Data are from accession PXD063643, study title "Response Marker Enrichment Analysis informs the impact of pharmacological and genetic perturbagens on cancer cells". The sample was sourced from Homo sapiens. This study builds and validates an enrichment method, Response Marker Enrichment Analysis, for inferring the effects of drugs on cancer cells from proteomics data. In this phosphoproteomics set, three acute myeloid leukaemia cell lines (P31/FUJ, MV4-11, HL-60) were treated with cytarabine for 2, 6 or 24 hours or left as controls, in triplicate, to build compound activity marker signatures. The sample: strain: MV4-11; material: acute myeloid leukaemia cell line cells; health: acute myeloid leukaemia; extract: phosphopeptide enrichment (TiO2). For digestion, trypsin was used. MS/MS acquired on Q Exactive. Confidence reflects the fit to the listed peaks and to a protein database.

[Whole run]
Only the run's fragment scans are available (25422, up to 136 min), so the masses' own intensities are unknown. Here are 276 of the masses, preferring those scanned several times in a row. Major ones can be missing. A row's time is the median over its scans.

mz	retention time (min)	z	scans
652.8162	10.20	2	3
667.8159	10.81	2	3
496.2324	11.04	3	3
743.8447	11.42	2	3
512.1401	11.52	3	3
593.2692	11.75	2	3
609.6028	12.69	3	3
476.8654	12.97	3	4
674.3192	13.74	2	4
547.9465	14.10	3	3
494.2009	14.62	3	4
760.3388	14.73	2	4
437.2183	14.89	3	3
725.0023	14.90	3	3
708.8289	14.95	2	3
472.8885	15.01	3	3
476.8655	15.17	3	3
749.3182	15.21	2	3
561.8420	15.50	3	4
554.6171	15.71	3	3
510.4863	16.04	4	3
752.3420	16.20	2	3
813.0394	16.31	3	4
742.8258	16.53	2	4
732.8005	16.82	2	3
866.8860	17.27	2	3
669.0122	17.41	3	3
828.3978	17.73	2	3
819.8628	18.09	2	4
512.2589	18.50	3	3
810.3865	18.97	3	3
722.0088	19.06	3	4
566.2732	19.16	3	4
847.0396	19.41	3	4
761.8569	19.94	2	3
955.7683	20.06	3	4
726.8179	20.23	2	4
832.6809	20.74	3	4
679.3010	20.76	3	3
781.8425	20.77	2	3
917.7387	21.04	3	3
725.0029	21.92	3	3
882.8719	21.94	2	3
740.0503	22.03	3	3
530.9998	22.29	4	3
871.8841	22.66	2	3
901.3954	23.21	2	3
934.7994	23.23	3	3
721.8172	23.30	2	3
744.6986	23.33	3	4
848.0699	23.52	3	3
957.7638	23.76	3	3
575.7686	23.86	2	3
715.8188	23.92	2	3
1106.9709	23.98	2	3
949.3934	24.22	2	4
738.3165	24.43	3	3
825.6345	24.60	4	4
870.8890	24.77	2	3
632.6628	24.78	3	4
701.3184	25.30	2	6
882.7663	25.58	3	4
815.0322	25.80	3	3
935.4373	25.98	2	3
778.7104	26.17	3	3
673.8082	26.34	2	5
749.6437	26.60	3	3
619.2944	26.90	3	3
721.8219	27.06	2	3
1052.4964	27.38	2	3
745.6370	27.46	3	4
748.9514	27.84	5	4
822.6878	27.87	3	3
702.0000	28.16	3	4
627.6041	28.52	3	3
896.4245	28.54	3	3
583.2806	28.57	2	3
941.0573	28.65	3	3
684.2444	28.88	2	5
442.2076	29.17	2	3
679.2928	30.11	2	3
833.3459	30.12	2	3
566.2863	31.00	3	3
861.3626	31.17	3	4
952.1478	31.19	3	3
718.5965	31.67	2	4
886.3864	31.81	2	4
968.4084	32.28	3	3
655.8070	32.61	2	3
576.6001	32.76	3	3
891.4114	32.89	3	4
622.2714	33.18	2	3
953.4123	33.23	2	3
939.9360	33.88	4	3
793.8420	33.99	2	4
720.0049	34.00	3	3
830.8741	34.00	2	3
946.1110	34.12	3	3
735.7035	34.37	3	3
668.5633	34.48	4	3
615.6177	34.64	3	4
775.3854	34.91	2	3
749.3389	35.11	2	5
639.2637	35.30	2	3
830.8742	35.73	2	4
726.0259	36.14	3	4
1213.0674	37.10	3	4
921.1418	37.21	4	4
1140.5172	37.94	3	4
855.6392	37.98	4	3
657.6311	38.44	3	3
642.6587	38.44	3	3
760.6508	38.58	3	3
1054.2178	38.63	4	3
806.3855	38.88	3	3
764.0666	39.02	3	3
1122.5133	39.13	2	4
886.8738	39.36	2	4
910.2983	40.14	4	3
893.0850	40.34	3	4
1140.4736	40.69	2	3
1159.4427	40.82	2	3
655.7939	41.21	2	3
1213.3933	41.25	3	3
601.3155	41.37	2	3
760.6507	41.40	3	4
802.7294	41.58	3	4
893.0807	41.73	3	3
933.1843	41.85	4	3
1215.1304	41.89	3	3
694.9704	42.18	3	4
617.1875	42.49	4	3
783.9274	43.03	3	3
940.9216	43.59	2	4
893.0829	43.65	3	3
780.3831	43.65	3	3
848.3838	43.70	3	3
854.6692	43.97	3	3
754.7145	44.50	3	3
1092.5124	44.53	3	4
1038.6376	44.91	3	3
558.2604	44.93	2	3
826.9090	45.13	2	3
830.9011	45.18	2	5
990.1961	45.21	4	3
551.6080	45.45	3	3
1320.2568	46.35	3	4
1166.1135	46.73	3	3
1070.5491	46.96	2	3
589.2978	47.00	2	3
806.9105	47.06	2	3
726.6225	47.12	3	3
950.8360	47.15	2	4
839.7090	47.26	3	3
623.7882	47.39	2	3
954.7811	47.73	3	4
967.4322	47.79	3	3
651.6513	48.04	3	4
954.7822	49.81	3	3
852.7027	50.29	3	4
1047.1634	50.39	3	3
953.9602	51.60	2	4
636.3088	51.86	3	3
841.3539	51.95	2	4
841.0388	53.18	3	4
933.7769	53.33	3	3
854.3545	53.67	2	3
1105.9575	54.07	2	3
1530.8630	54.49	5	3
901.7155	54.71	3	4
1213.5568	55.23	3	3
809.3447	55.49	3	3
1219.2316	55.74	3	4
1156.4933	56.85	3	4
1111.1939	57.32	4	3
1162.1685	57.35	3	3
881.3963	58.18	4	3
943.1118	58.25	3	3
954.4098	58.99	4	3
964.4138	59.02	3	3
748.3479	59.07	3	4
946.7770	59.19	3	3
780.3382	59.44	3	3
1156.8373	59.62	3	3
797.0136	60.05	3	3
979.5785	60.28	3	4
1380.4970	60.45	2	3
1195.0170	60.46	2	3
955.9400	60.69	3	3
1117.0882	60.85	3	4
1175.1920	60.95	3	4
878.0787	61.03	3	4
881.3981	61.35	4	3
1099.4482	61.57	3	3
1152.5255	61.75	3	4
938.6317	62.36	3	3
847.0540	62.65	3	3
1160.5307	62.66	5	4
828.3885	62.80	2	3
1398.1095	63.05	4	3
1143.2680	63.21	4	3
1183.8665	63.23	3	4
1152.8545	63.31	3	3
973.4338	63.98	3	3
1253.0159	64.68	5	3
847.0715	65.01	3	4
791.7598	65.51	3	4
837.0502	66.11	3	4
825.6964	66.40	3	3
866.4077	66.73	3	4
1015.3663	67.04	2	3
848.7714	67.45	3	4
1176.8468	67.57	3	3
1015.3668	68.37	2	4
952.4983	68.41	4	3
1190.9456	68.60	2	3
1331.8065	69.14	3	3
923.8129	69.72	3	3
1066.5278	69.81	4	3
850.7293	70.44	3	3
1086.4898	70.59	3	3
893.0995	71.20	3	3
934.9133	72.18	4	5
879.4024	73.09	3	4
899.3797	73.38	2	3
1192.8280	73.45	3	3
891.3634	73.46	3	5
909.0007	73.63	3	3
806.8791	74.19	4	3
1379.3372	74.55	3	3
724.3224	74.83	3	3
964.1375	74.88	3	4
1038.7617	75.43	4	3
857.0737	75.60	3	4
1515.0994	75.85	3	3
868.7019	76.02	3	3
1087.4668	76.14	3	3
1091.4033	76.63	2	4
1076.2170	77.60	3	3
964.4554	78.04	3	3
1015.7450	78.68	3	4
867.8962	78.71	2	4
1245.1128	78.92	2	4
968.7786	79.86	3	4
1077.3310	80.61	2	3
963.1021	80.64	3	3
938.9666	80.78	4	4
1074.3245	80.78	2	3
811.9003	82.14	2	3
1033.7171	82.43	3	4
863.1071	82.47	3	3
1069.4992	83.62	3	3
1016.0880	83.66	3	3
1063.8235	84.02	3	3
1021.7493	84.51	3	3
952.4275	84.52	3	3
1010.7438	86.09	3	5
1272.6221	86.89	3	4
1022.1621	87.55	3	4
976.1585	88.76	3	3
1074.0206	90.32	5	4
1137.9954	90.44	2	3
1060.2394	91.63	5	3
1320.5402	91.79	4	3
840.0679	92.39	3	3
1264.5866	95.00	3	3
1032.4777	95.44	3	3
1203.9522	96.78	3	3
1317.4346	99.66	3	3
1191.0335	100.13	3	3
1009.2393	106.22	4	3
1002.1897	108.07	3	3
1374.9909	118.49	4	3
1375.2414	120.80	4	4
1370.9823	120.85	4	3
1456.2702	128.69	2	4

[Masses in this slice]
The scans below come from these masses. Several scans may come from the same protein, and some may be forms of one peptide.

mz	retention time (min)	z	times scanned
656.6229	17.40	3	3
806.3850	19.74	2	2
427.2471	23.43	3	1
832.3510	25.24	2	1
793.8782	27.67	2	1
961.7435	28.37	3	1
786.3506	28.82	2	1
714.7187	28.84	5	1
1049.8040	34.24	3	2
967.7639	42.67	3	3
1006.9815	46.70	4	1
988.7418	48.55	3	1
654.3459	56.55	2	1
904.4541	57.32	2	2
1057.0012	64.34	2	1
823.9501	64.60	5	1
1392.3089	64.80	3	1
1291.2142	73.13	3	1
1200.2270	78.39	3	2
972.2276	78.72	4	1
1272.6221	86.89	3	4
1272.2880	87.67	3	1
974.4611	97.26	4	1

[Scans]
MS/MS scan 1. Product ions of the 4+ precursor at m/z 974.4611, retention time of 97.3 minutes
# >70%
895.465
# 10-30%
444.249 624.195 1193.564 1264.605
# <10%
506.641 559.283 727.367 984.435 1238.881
Proposed peptides:
- APPLPDS[+79.9663]PQPLASS[+79.9663]PGPWGLEALAGGDLM[+15.9949]PAPADPTAR isolated at M+1, 0.45
- APPLPDS[+79.9663]PQPLAS[+79.9663]SPGPWGLEALAGGDLM[+15.9949]PAPADPTAR isolated at M+1, 0.10
Identified fragments (top candidate): y4 444.249 | y5 559.283 | y7 727.367 | y9 895.465 | b11 1193.564 | b12 1264.605

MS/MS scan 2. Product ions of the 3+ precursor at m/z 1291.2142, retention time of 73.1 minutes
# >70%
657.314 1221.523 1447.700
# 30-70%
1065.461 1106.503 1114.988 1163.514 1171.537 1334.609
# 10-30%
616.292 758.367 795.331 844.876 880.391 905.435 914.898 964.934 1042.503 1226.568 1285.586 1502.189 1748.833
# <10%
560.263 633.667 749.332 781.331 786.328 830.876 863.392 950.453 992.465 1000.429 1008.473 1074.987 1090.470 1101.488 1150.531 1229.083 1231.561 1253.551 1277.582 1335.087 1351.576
Proposed peptides:
- MS[+79.9663]FSSNLNHYGMTHVAS[+79.9663]VSDVLLDNSFTPPC[+57.0215]QR, 0.30
- MSFS[+79.9663]SNLNHYGMTHVAS[+79.9663]VSDVLLDNSFTPPC[+57.0215]QR, 0.25
- MSFSS[+79.9663]NLNHYGMTHVAS[+79.9663]VSDVLLDNSFTPPC[+57.0215]QR, 0.20
- MS[+79.9663]FSSNLNHYGMTHVASVS[+79.9663]DVLLDNSFTPPC[+57.0215]QR, 0.10
Identified fragments (top candidate): y4 560.263 | y5 657.314 | b7-H3PO4 749.332 | y6 758.367 | b14-H3PO4^2 795.331 | b15-H3PO4^2 844.876 | b16-H3PO4^2 880.391 | y7 905.435 | y8 992.465 | b9-H3PO4 1000.429 | y9 1106.503 | b10-H3PO4 1163.514 | y10 1221.523 | y22^2 1277.582 | y11 1334.609 | b12-H3PO4 1351.576 | y12 1447.700 | y15 1748.833

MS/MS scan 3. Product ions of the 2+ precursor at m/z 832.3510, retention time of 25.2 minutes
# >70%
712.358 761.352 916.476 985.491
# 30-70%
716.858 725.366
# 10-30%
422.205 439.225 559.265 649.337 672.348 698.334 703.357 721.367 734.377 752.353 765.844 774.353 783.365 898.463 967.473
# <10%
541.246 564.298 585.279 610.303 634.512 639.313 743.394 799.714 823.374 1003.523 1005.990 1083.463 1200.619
Proposed peptides:
- TS[+79.9663]PSKS[+79.9663]PFLHSGMK, 0.85
- T[+79.9663]SPSKS[+79.9663]PFLHSGMK, 0.10
Identified fragments (top candidate): y4 422.205 | y5-H2O 541.246 | y5 559.265 | y12-H3PO4^2 649.337 | y6 672.348 | y12^2 698.334 | prec-H3PO4^2 783.365 | y8-H2O 898.463 | y8 916.476 | y9-H3PO4 985.491 | y9 1083.463 | y11-H3PO4 1200.619

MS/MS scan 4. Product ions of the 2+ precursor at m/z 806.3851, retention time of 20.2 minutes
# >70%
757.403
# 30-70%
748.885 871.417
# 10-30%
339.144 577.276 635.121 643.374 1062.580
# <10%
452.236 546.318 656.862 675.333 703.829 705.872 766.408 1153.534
Proposed peptides:
- SNHLNHVS[+79.9663]PGQLTK, 0.90
Identified fragments: b3 339.144 | y5 546.318 | b11-H3PO4^2 577.276 | y6 643.374 | y12-H3PO4^2 656.862 | prec-H3PO4^2 757.403 | b8-H3PO4 871.417 | y10-H3PO4 1062.580 | b11-H3PO4 1153.534

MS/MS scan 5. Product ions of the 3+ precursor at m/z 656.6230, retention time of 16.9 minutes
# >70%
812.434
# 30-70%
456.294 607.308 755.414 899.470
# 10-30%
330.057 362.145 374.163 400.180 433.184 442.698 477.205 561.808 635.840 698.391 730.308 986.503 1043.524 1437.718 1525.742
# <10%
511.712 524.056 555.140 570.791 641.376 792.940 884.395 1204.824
Proposed peptides:
- SHHAPMS[+79.9663]PGSSGGGGQPLAR, 0.60
- S[+79.9663]HHAPMSPGSSGGGGQPLAR, 0.35
Identified fragments (top candidate): b9-H3PO4^2 442.698 | y4 456.294 | y13^2 570.791 | y6 641.376 | y7 698.391 | b7-H3PO4 730.308 | y8 755.414 | y9 812.434 | b9-H3PO4 884.395 | y10 899.470 | y11 986.503 | y12 1043.524

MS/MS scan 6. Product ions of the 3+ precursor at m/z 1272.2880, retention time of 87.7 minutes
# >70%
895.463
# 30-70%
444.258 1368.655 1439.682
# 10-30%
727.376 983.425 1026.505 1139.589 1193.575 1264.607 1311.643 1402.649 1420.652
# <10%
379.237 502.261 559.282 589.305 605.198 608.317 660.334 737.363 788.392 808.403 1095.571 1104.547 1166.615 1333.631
Proposed peptides:
- APPLPDS[+79.9663]PQPLASSPGPW[+15.9949]GLEALAGGDLMPAPADPTAR isolated at M+1, 0.55
- APPLPDS[+79.9663]PQPLASSP[+15.9949]GPWGLEALAGGDLMPAPADPTAR isolated at M+1, 0.30
Identified fragments (top candidate): b4 379.237 | y4 444.258 | y5 559.282 | PDS[+79.9663]PQ internal 605.198 | b7-H3PO4 660.334 | y7 727.376 | y9 895.463 | b9 983.425 | y10 1026.505 | b11-H3PO4 1095.571 | y11 1139.589 | b12-H3PO4 1166.615 | b11 1193.575 | b12 1264.607 | y13 1311.643 | b13-H2O 1333.631 | y14 1368.655 | b14-H2O 1420.652 | y15 1439.682

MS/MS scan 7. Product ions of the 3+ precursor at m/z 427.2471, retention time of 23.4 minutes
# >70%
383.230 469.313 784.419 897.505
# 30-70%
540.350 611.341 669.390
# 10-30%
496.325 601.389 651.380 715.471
Proposed peptides:
- PTAILDEAPKPK, 0.90
Identified fragments: b4 383.230 | y4 469.313 | y5 540.350 | b6 611.341 | y6-H2O 651.380 | y6 669.390 | y7 784.419 | y8 897.505

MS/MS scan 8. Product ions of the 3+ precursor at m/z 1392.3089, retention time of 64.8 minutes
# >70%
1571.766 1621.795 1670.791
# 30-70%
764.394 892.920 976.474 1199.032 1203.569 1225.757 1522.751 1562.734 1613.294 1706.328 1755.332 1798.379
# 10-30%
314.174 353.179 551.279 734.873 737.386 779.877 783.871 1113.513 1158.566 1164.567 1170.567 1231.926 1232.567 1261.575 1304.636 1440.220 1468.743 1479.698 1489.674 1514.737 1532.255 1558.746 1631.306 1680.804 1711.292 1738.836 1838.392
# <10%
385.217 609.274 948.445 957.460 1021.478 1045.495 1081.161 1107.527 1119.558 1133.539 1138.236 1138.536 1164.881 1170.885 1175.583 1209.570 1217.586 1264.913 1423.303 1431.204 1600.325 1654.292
Proposed peptides:
- LAEAPSPAPTPSPTPVEDLGPQTSTS[+79.9663]PGRLS[+79.9663]PDFAEELR, 0.35
- LAEAPSPAPTPSPT[+79.9663]PVEDLGPQTSTSPGRLS[+79.9663]PDFAEELR, 0.30
- LAEAPSPAPTPSPTPVEDLGPQTS[+79.9663]TSPGRLS[+79.9663]PDFAEELR, 0.10
- LAEAPSPAPTPSPTPVEDLGPQT[+79.9663]STSPGRLS[+79.9663]PDFAEELR, 0.05
Identified fragments (top candidate): b3 314.174 | b6-H2O 551.279 | y13-H3PO4^2 734.873 | b8 737.386 | y6 764.394 | y13^2 783.871 | y8 976.474 | y9-H3PO4 1045.495 | b12 1119.558 | y13-H3PO4 1468.743 | y27-H3PO4^2 1479.698 | y31-H3PO4^2 1670.791 | y32-H3PO4^2 1706.328

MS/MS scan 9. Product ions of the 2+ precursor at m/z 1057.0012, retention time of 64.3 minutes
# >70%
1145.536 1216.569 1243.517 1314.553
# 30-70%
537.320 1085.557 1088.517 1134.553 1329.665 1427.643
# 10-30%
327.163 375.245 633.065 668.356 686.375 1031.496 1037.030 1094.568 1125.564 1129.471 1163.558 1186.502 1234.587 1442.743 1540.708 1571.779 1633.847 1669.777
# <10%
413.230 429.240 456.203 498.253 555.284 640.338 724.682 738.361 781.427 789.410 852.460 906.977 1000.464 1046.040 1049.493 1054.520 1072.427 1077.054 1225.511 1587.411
Proposed peptides:
- SGSIVELIAGGGSSC[+57.0215]S[+79.9663]PVLSR, 0.70
- SGSIVELIAGGGSSC[+57.0215]SPVLS[+79.9663]R, 0.15
Identified fragments (top candidate): b4-H2O 327.163 | b6-H2O 555.284 | b7-H2O 668.356 | b7 686.375 | y6 738.361 | y10-H3PO4 1031.496 | y11-H3PO4 1088.517 | y10 1129.471 | y12-H3PO4 1145.536 | y11 1186.502 | y13-H3PO4 1216.569 | y12-H2O 1225.511 | y12 1243.517 | y13 1314.553 | y14-H3PO4 1329.665 | y14 1427.643 | y15-H3PO4 1442.743 | y15 1540.708 | y16-H3PO4 1571.779 | y16 1669.777

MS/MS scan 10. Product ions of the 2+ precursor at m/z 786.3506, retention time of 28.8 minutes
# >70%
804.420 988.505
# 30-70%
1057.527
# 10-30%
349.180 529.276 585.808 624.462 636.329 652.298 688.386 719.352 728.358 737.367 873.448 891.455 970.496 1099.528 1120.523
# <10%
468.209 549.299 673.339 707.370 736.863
Proposed peptides:
- ESSLS[+79.9663]PSPASSISSR, 0.98
Identified fragments: y3 349.180 | y11-H3PO4^2 529.276 | y5 549.299 | y12-H3PO4^2 585.808 | y6 636.329 | y7 707.370 | prec-H3PO4^2 737.367 | y8 804.420 | y9-H2O 873.448 | y9 891.455 | y10-H2O 970.496 | y10 988.505 | y11-H3PO4 1057.527

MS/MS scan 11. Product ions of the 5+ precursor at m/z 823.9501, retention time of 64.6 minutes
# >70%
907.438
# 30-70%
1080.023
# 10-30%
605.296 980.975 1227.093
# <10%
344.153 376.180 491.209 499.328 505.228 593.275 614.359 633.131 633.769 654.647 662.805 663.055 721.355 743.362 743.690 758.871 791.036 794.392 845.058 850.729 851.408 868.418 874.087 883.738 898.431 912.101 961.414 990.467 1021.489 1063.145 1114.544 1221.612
Proposed peptides:
- IFDEVMGC[+57.0215]FSDS[+79.9663]PPQS[+79.9663]PTFPEAGHTSLYDEDKVPR, 0.65
- IFDEVMGC[+57.0215]FS[+79.9663]DSPPQS[+79.9663]PTFPEAGHTSLYDEDKVPR, 0.20
Identified fragments (top candidate): b3 376.180 | FDEV internal 491.209 | y4 499.328 | b4 505.228 | y16^3 605.296 | y5 614.359 | y12-H2O^2 721.355 | y13^2 758.871 | y14^2 794.392 | y16-H2O^2 898.431 | y16^2 907.438 | y17^2 980.975 | y8 1021.489 | y19^2 1080.023 | y20-H3PO4^2 1114.544 | y10 1221.612 | y22-H3PO4^2 1227.093

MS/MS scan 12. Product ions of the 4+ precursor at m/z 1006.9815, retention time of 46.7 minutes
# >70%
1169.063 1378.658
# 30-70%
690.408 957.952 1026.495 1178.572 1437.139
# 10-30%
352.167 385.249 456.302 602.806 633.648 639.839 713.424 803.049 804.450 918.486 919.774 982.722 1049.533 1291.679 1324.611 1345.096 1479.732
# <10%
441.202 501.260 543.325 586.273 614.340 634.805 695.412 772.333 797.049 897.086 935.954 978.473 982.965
Proposed peptides:
- IVVGSSVAPGNTAPS[+79.9663]PSSPTSPTSDATTSLEMNNPHAIPR, 0.45
- IVVGSSVAPGNTAPSPSS[+79.9663]PTSPTSDATTSLEMNNPHAIPR, 0.25
- IVVGSSVAPGNT[+79.9663]APSPSSPTSPTSDATTSLEMNNPHAIPR, 0.10
- IVVGSSVAPGNTAPSPS[+79.9663]SPTSPTSDATTSLEMNNPHAIPR, 0.05
Identified fragments (top candidate): y3 385.249 | y4 456.302 | y6 690.408 | b8-H2O 695.412 | b8 713.424 | y7 804.450 | y8 918.486 | y19^2 1026.495 | y9 1049.533 | y22^2 1169.063 | y10 1178.572 | y11 1291.679 | y13 1479.732

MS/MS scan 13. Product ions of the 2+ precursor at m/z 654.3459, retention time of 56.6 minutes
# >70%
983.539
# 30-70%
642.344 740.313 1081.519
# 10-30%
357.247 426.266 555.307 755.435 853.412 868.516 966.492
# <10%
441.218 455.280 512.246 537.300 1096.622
Proposed peptides:
- ILDLISES[+79.9663]PIK, 0.98
Identified fragments: y3 357.247 | y4-H3PO4 426.266 | b4 455.280 | y5-H3PO4 555.307 | y6-H3PO4 642.344 | y6 740.313 | y7-H3PO4 755.435 | y7 853.412 | y8-H3PO4 868.516 | y8 966.492 | y9-H3PO4 983.539 | y9 1081.519 | y10-H3PO4 1096.622

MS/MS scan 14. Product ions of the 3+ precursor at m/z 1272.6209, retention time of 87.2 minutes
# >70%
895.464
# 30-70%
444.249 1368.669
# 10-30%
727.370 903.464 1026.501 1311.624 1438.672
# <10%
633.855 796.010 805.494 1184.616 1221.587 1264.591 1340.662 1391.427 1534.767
Proposed peptides:
- APPLPDSPQPLAS[+79.9663]SPGPW[+15.9949]GLEALAGGDLMPAPADPTAR isolated at M+2, 0.35
- APPLPDSPQPLAS[+79.9663]SP[+15.9949]GPWGLEALAGGDLMPAPADPTAR isolated at M+2, 0.20
Identified fragments (top candidate): y4 444.249 | y7 727.370 | y9 895.464 | b9 903.464 | y10 1026.501 | b12 1184.616 | y13 1311.624 | b14-H3PO4 1340.662 | y14 1368.669 | b14 1438.672 | y16-H2O 1534.767

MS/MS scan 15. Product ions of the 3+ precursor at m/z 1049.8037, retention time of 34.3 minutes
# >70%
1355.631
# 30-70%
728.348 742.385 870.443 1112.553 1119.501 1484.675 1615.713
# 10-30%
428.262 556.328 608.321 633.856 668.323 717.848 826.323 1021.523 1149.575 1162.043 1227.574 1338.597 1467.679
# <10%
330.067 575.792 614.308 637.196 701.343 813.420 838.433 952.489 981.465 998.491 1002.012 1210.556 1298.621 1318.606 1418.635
Proposed peptides:
- RPQYS[+79.9663]NPPVQGEVMEGADNQGAGEQGRPV, 0.99
Identified fragments: y4 428.262 | b5-H3PO4 614.308 | b6-H3PO4 728.348 | y7 742.385 | y8 813.420 | b6 826.323 | y9 870.443 | b9-H3PO4 1021.523 | y11 1112.553 | b9 1119.501 | b10-H3PO4 1149.575 | y12-NH3 1210.556 | y12 1227.574 | y13 1298.621 | y14-NH3 1338.597 | y14 1355.631 | y15 1484.675 | y16 1615.713

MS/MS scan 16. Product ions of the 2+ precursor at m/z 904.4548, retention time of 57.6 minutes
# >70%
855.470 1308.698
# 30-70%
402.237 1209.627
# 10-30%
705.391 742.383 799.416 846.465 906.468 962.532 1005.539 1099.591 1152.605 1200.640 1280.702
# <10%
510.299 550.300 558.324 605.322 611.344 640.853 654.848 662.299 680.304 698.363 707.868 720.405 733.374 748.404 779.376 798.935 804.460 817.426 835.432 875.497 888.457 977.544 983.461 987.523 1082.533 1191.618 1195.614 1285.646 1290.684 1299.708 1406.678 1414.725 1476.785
Proposed peptides:
- ILS[+79.9663]DVTHSAVFGVPASK, 0.99
Identified fragments: y4 402.237 | b5-H3PO4 510.299 | y11^2 550.300 | y6 558.324 | b12-H3PO4^2 605.322 | b6-H3PO4 611.344 | b13-H3PO4^2 654.848 | y7 705.391 | y14^2 707.868 | y15-H3PO4^2 742.383 | b7-H3PO4 748.404 | y16-H3PO4^2 798.935 | y8 804.460 | b8-H3PO4 835.432 | prec-H3PO4^2 855.470 | y9 875.497 | b9-H3PO4 906.468 | y10 962.532 | b10-H3PO4 1005.539 | y11 1099.591 | b11-H3PO4 1152.605 | y12 1200.640 | b12-H3PO4 1209.627 | y13 1299.708 | b13-H3PO4 1308.698 | b13 1406.678 | y14 1414.725 | b15-H3PO4 1476.785

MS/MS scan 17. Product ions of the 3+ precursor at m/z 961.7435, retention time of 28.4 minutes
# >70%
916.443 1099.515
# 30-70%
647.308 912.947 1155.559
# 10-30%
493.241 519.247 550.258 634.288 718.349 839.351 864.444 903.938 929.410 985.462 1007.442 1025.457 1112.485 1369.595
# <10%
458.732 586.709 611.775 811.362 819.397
Proposed peptides:
- AETEEAAHSVSQEMSVNS[+79.9663]PTAQESQR, 0.90
Identified fragments: y8^2 458.732 | y9-H3PO4^2 493.241 | y4 519.247 | y10-H3PO4^2 550.258 | b12-H2O^2 611.775 | y5 647.308 | y6 718.349 | a8 811.362 | y7 819.397 | b8 839.351 | y8 916.443 | y9-H3PO4 985.462 | b10-H2O 1007.442 | b10 1025.457 | y10-H3PO4 1099.515 | b11 1112.485 | b13 1369.595

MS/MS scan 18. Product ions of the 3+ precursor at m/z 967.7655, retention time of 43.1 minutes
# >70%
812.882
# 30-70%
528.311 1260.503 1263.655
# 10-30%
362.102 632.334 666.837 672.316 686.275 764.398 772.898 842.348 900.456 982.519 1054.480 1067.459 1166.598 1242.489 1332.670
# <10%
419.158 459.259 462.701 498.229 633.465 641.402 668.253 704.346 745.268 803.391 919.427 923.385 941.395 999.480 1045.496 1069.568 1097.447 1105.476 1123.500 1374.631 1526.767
Proposed peptides:
- M[+15.9949]AESPC[+57.0215]SPSGQQPPS[+79.9663]PPSPDELPANVK isolated at M+1, 0.65
- M[+15.9949]AES[+79.9663]PC[+57.0215]SPSGQQPPSPPSPDELPANVK isolated at M+1, 0.10
- M[+15.9949]AESPC[+57.0215]S[+79.9663]PSGQQPPSPPSPDELPANVK isolated at M+1, 0.05
Identified fragments (top candidate): PSGQQ internal 498.229 | y5 528.311 | y12^2 632.334 | y6 641.402 | y13-H3PO4^2 666.837 | y15^2 812.882 | y9 982.519 | y10 1069.568 | y11 1166.598 | y12 1263.655 | y13-H3PO4 1332.670 | y15-H3PO4 1526.767

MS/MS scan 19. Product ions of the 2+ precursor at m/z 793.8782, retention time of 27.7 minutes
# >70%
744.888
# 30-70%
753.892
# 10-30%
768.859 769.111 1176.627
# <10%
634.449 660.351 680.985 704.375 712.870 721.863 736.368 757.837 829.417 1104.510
Proposed peptides:
- SRS[+79.9663]PLHPMSEIPR, 0.70
- S[+79.9663]RSPLHPMSEIPR, 0.15
Identified fragments (top candidate): b6-H3PO4 660.351 | prec-H3PO4^2 744.888 | y7 829.417 | b10-H3PO4 1104.510 | y10 1176.627

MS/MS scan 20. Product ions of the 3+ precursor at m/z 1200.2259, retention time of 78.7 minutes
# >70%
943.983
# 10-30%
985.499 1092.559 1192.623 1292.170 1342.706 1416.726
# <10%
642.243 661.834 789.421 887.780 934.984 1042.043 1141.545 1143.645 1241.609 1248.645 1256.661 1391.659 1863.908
Proposed peptides:
- YFDDEFTAQSITIT[+79.9663]PPDRYDSLGLLELDQR, 0.90
Identified fragments: y13^2 789.421 | y16-H2O^2 934.984 | y16^2 943.983 | y17-H3PO4^2 985.499 | y18-H3PO4^2 1042.043 | y19-H3PO4^2 1092.559 | y19^2 1141.545 | y10 1143.645 | y21-H3PO4^2 1192.623 | y21^2 1241.609 | y22-H3PO4^2 1256.661 | y23-H3PO4^2 1292.170 | y24-H3PO4^2 1342.706 | y24^2 1391.659

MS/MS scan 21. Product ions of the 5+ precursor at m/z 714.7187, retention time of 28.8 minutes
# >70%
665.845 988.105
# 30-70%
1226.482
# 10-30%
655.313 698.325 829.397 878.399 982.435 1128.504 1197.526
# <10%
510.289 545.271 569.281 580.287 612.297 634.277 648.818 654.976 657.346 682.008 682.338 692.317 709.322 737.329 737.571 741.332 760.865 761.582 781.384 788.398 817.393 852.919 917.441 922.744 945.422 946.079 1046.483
Proposed peptides:
- NRPGLSYHYAHSHLAEEEGEDKEDS[+79.9663]QPPTPV, 0.80
- NRPGLSYHYAHSHLAEEEGEDKEDSQPPT[+79.9663]PV, 0.10
Identified fragments (top candidate): y5 510.289 | b14^3 545.271 | b10^2 580.287 | b11^2 648.818 | b17^3 654.976 | b17^3+i 655.313 | b13^2 760.865 | b7 788.398 | b14^2 817.393 | b15^2 852.919 | b16^2 917.441 | b18^2 1046.483

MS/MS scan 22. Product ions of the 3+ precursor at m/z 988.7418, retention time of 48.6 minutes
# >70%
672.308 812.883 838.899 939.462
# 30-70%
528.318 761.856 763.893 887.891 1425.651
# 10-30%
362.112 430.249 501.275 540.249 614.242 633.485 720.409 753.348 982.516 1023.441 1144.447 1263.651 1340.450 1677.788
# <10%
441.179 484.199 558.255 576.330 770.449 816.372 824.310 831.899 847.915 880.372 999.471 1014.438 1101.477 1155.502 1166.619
Proposed peptides:
- MAESPC[+57.0215]S[+79.9663]PSGQQPPS[+79.9663]PPSPDELPANVK, 0.15
- MAES[+79.9663]PC[+57.0215]SPSGQQPPS[+79.9663]PPSPDELPANVK, 0.15
- MAESPC[+57.0215]SPS[+79.9663]GQQPPS[+79.9663]PPSPDELPANVK, 0.10
- MAESPC[+57.0215]S[+79.9663]PSGQQPPSPPS[+79.9663]PDELPANVK, 0.10
Identified fragments (top candidate): PPS[+79.9663] internal 362.112 | y5 528.318 | y15-H3PO4^2 763.893 | y7 770.449 | y15^2 812.883 | y9 982.516 | y11 1166.619 | y12 1263.651 | b12 1340.450

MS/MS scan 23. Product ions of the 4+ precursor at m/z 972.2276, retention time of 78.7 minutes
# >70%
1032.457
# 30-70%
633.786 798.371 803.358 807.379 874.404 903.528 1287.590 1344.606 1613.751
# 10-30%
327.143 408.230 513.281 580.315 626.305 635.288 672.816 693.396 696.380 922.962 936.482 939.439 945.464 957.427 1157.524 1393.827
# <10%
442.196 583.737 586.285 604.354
Proposed peptides:
- EGSAAPLPLY[+79.9663]TSPSLPNITLGLPATGPSAGTAGQQDAER, 0.35
- EGSAAPLPLYTS[+79.9663]PSLPNITLGLPATGPSAGTAGQQDAER, 0.15
Identified fragments (top candidate): b7 626.305 | y13-H2O^2 635.288 | y14^2 672.816 | y17-H2O^2 798.371 | y7 803.358 | y17^2 807.379 | y8 874.404 | y9-H2O 957.427 | y10 1032.457 | y13 1287.590 | y14 1344.606 | y17 1613.751

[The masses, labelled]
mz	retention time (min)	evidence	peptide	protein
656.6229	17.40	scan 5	SHHAPMS[+79.9663]PGSSGGGGQPLAR (site uncertain)	ARID1A
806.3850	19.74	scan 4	SNHLNHVS[+79.9663]PGQLTK	CCNYL1
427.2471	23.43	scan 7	PTAILDEAPKPK	YJU2
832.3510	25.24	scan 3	TS[+79.9663]PSKS[+79.9663]PFLHSGMK (site uncertain)	ARID1A
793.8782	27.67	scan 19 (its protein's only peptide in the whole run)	SRS[+79.9663]PLHPMSEIPR (site uncertain)	RLIM (rests on one peptide)
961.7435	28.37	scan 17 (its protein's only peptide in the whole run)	AETEEAAHSVSQEMSVNS[+79.9663]PTAQESQR	ZBTB40 (rests on one peptide)
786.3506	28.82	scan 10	ESSLS[+79.9663]PSPASSISSR	NFATC3
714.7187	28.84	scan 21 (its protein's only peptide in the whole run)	NRPGLSYHYAHSHLAEEEGEDKEDS[+79.9663]QPPTPV (site uncertain)	DPF2 (rests on one peptide)
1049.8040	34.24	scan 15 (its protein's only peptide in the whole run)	RPQYS[+79.9663]NPPVQGEVMEGADNQGAGEQGRPV	YBX1 (rests on one peptide)
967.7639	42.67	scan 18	M[+15.9949]AESPC[+57.0215]SPSGQQPPS[+79.9663]PPSPDELPANVK isolated at M+1 (uncertain)	SCRIB, if the peptide is right
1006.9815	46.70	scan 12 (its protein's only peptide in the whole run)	IVVGSSVAPGNTAPS[+79.9663]PSSPTSPTSDATTSLEMNNPHAIPR (site uncertain)	NUMB (rests on one peptide)
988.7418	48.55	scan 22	MAESPC[+57.0215]S[+79.9663]PSGQQPPS[+79.9663]PPSPDELPANVK (only a guess)	SCRIB, if the peptide is right
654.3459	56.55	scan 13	ILDLISES[+79.9663]PIK	HNRNPK
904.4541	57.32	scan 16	ILS[+79.9663]DVTHSAVFGVPASK	AAK1
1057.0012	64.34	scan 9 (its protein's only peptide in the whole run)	SGSIVELIAGGGSSC[+57.0215]S[+79.9663]PVLSR (site uncertain)	HTT (rests on one peptide)
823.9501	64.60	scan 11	IFDEVMGC[+57.0215]FSDS[+79.9663]PPQS[+79.9663]PTFPEAGHTSLYDEDKVPR (site uncertain)	ACACA
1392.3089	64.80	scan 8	LAEAPSPAPTPSPTPVEDLGPQTSTS[+79.9663]PGRLS[+79.9663]PDFAEELR (only a guess)	a variant or close relative of SCRIB, if the peptide is right
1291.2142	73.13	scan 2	MS[+79.9663]FSSNLNHYGMTHVAS[+79.9663]VSDVLLDNSFTPPC[+57.0215]QR (site uncertain)	ACACA
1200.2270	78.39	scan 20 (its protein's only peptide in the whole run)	YFDDEFTAQSITIT[+79.9663]PPDRYDSLGLLELDQR	AKT2 (rests on one peptide)
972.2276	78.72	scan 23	EGSAAPLPLY[+79.9663]TSPSLPNITLGLPATGPSAGTAGQQDAER (only a guess)	HDAC4, if the peptide is right
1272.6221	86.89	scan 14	APPLPDSPQPLAS[+79.9663]SPGPW[+15.9949]GLEALAGGDLMPAPADPTAR isolated at M+2 (only a guess)	FCHO1, if the peptide is right
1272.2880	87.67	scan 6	APPLPDS[+79.9663]PQPLASSPGPW[+15.9949]GLEALAGGDLMPAPADPTAR isolated at M+1 (site uncertain)	FCHO1
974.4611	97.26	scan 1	APPLPDS[+79.9663]PQPLASS[+79.9663]PGPWGLEALAGGDLM[+15.9949]PAPADPTAR isolated at M+1 (only a guess)	FCHO1, if the peptide is right

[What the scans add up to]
- Scans 2 and 11: 2 peptides of Acetyl-CoA carboxylase 1 (ACACA, Q13085). These scans cover residues 1200-1232 and 1248-1282 of its 2346 residues.
- Scans 3 and 5: 2 peptides of AT-rich interactive domain-containing protein 1A (ARID1A, O14497). These scans cover residues 357-376 and 1599-1612 of its 2285 residues.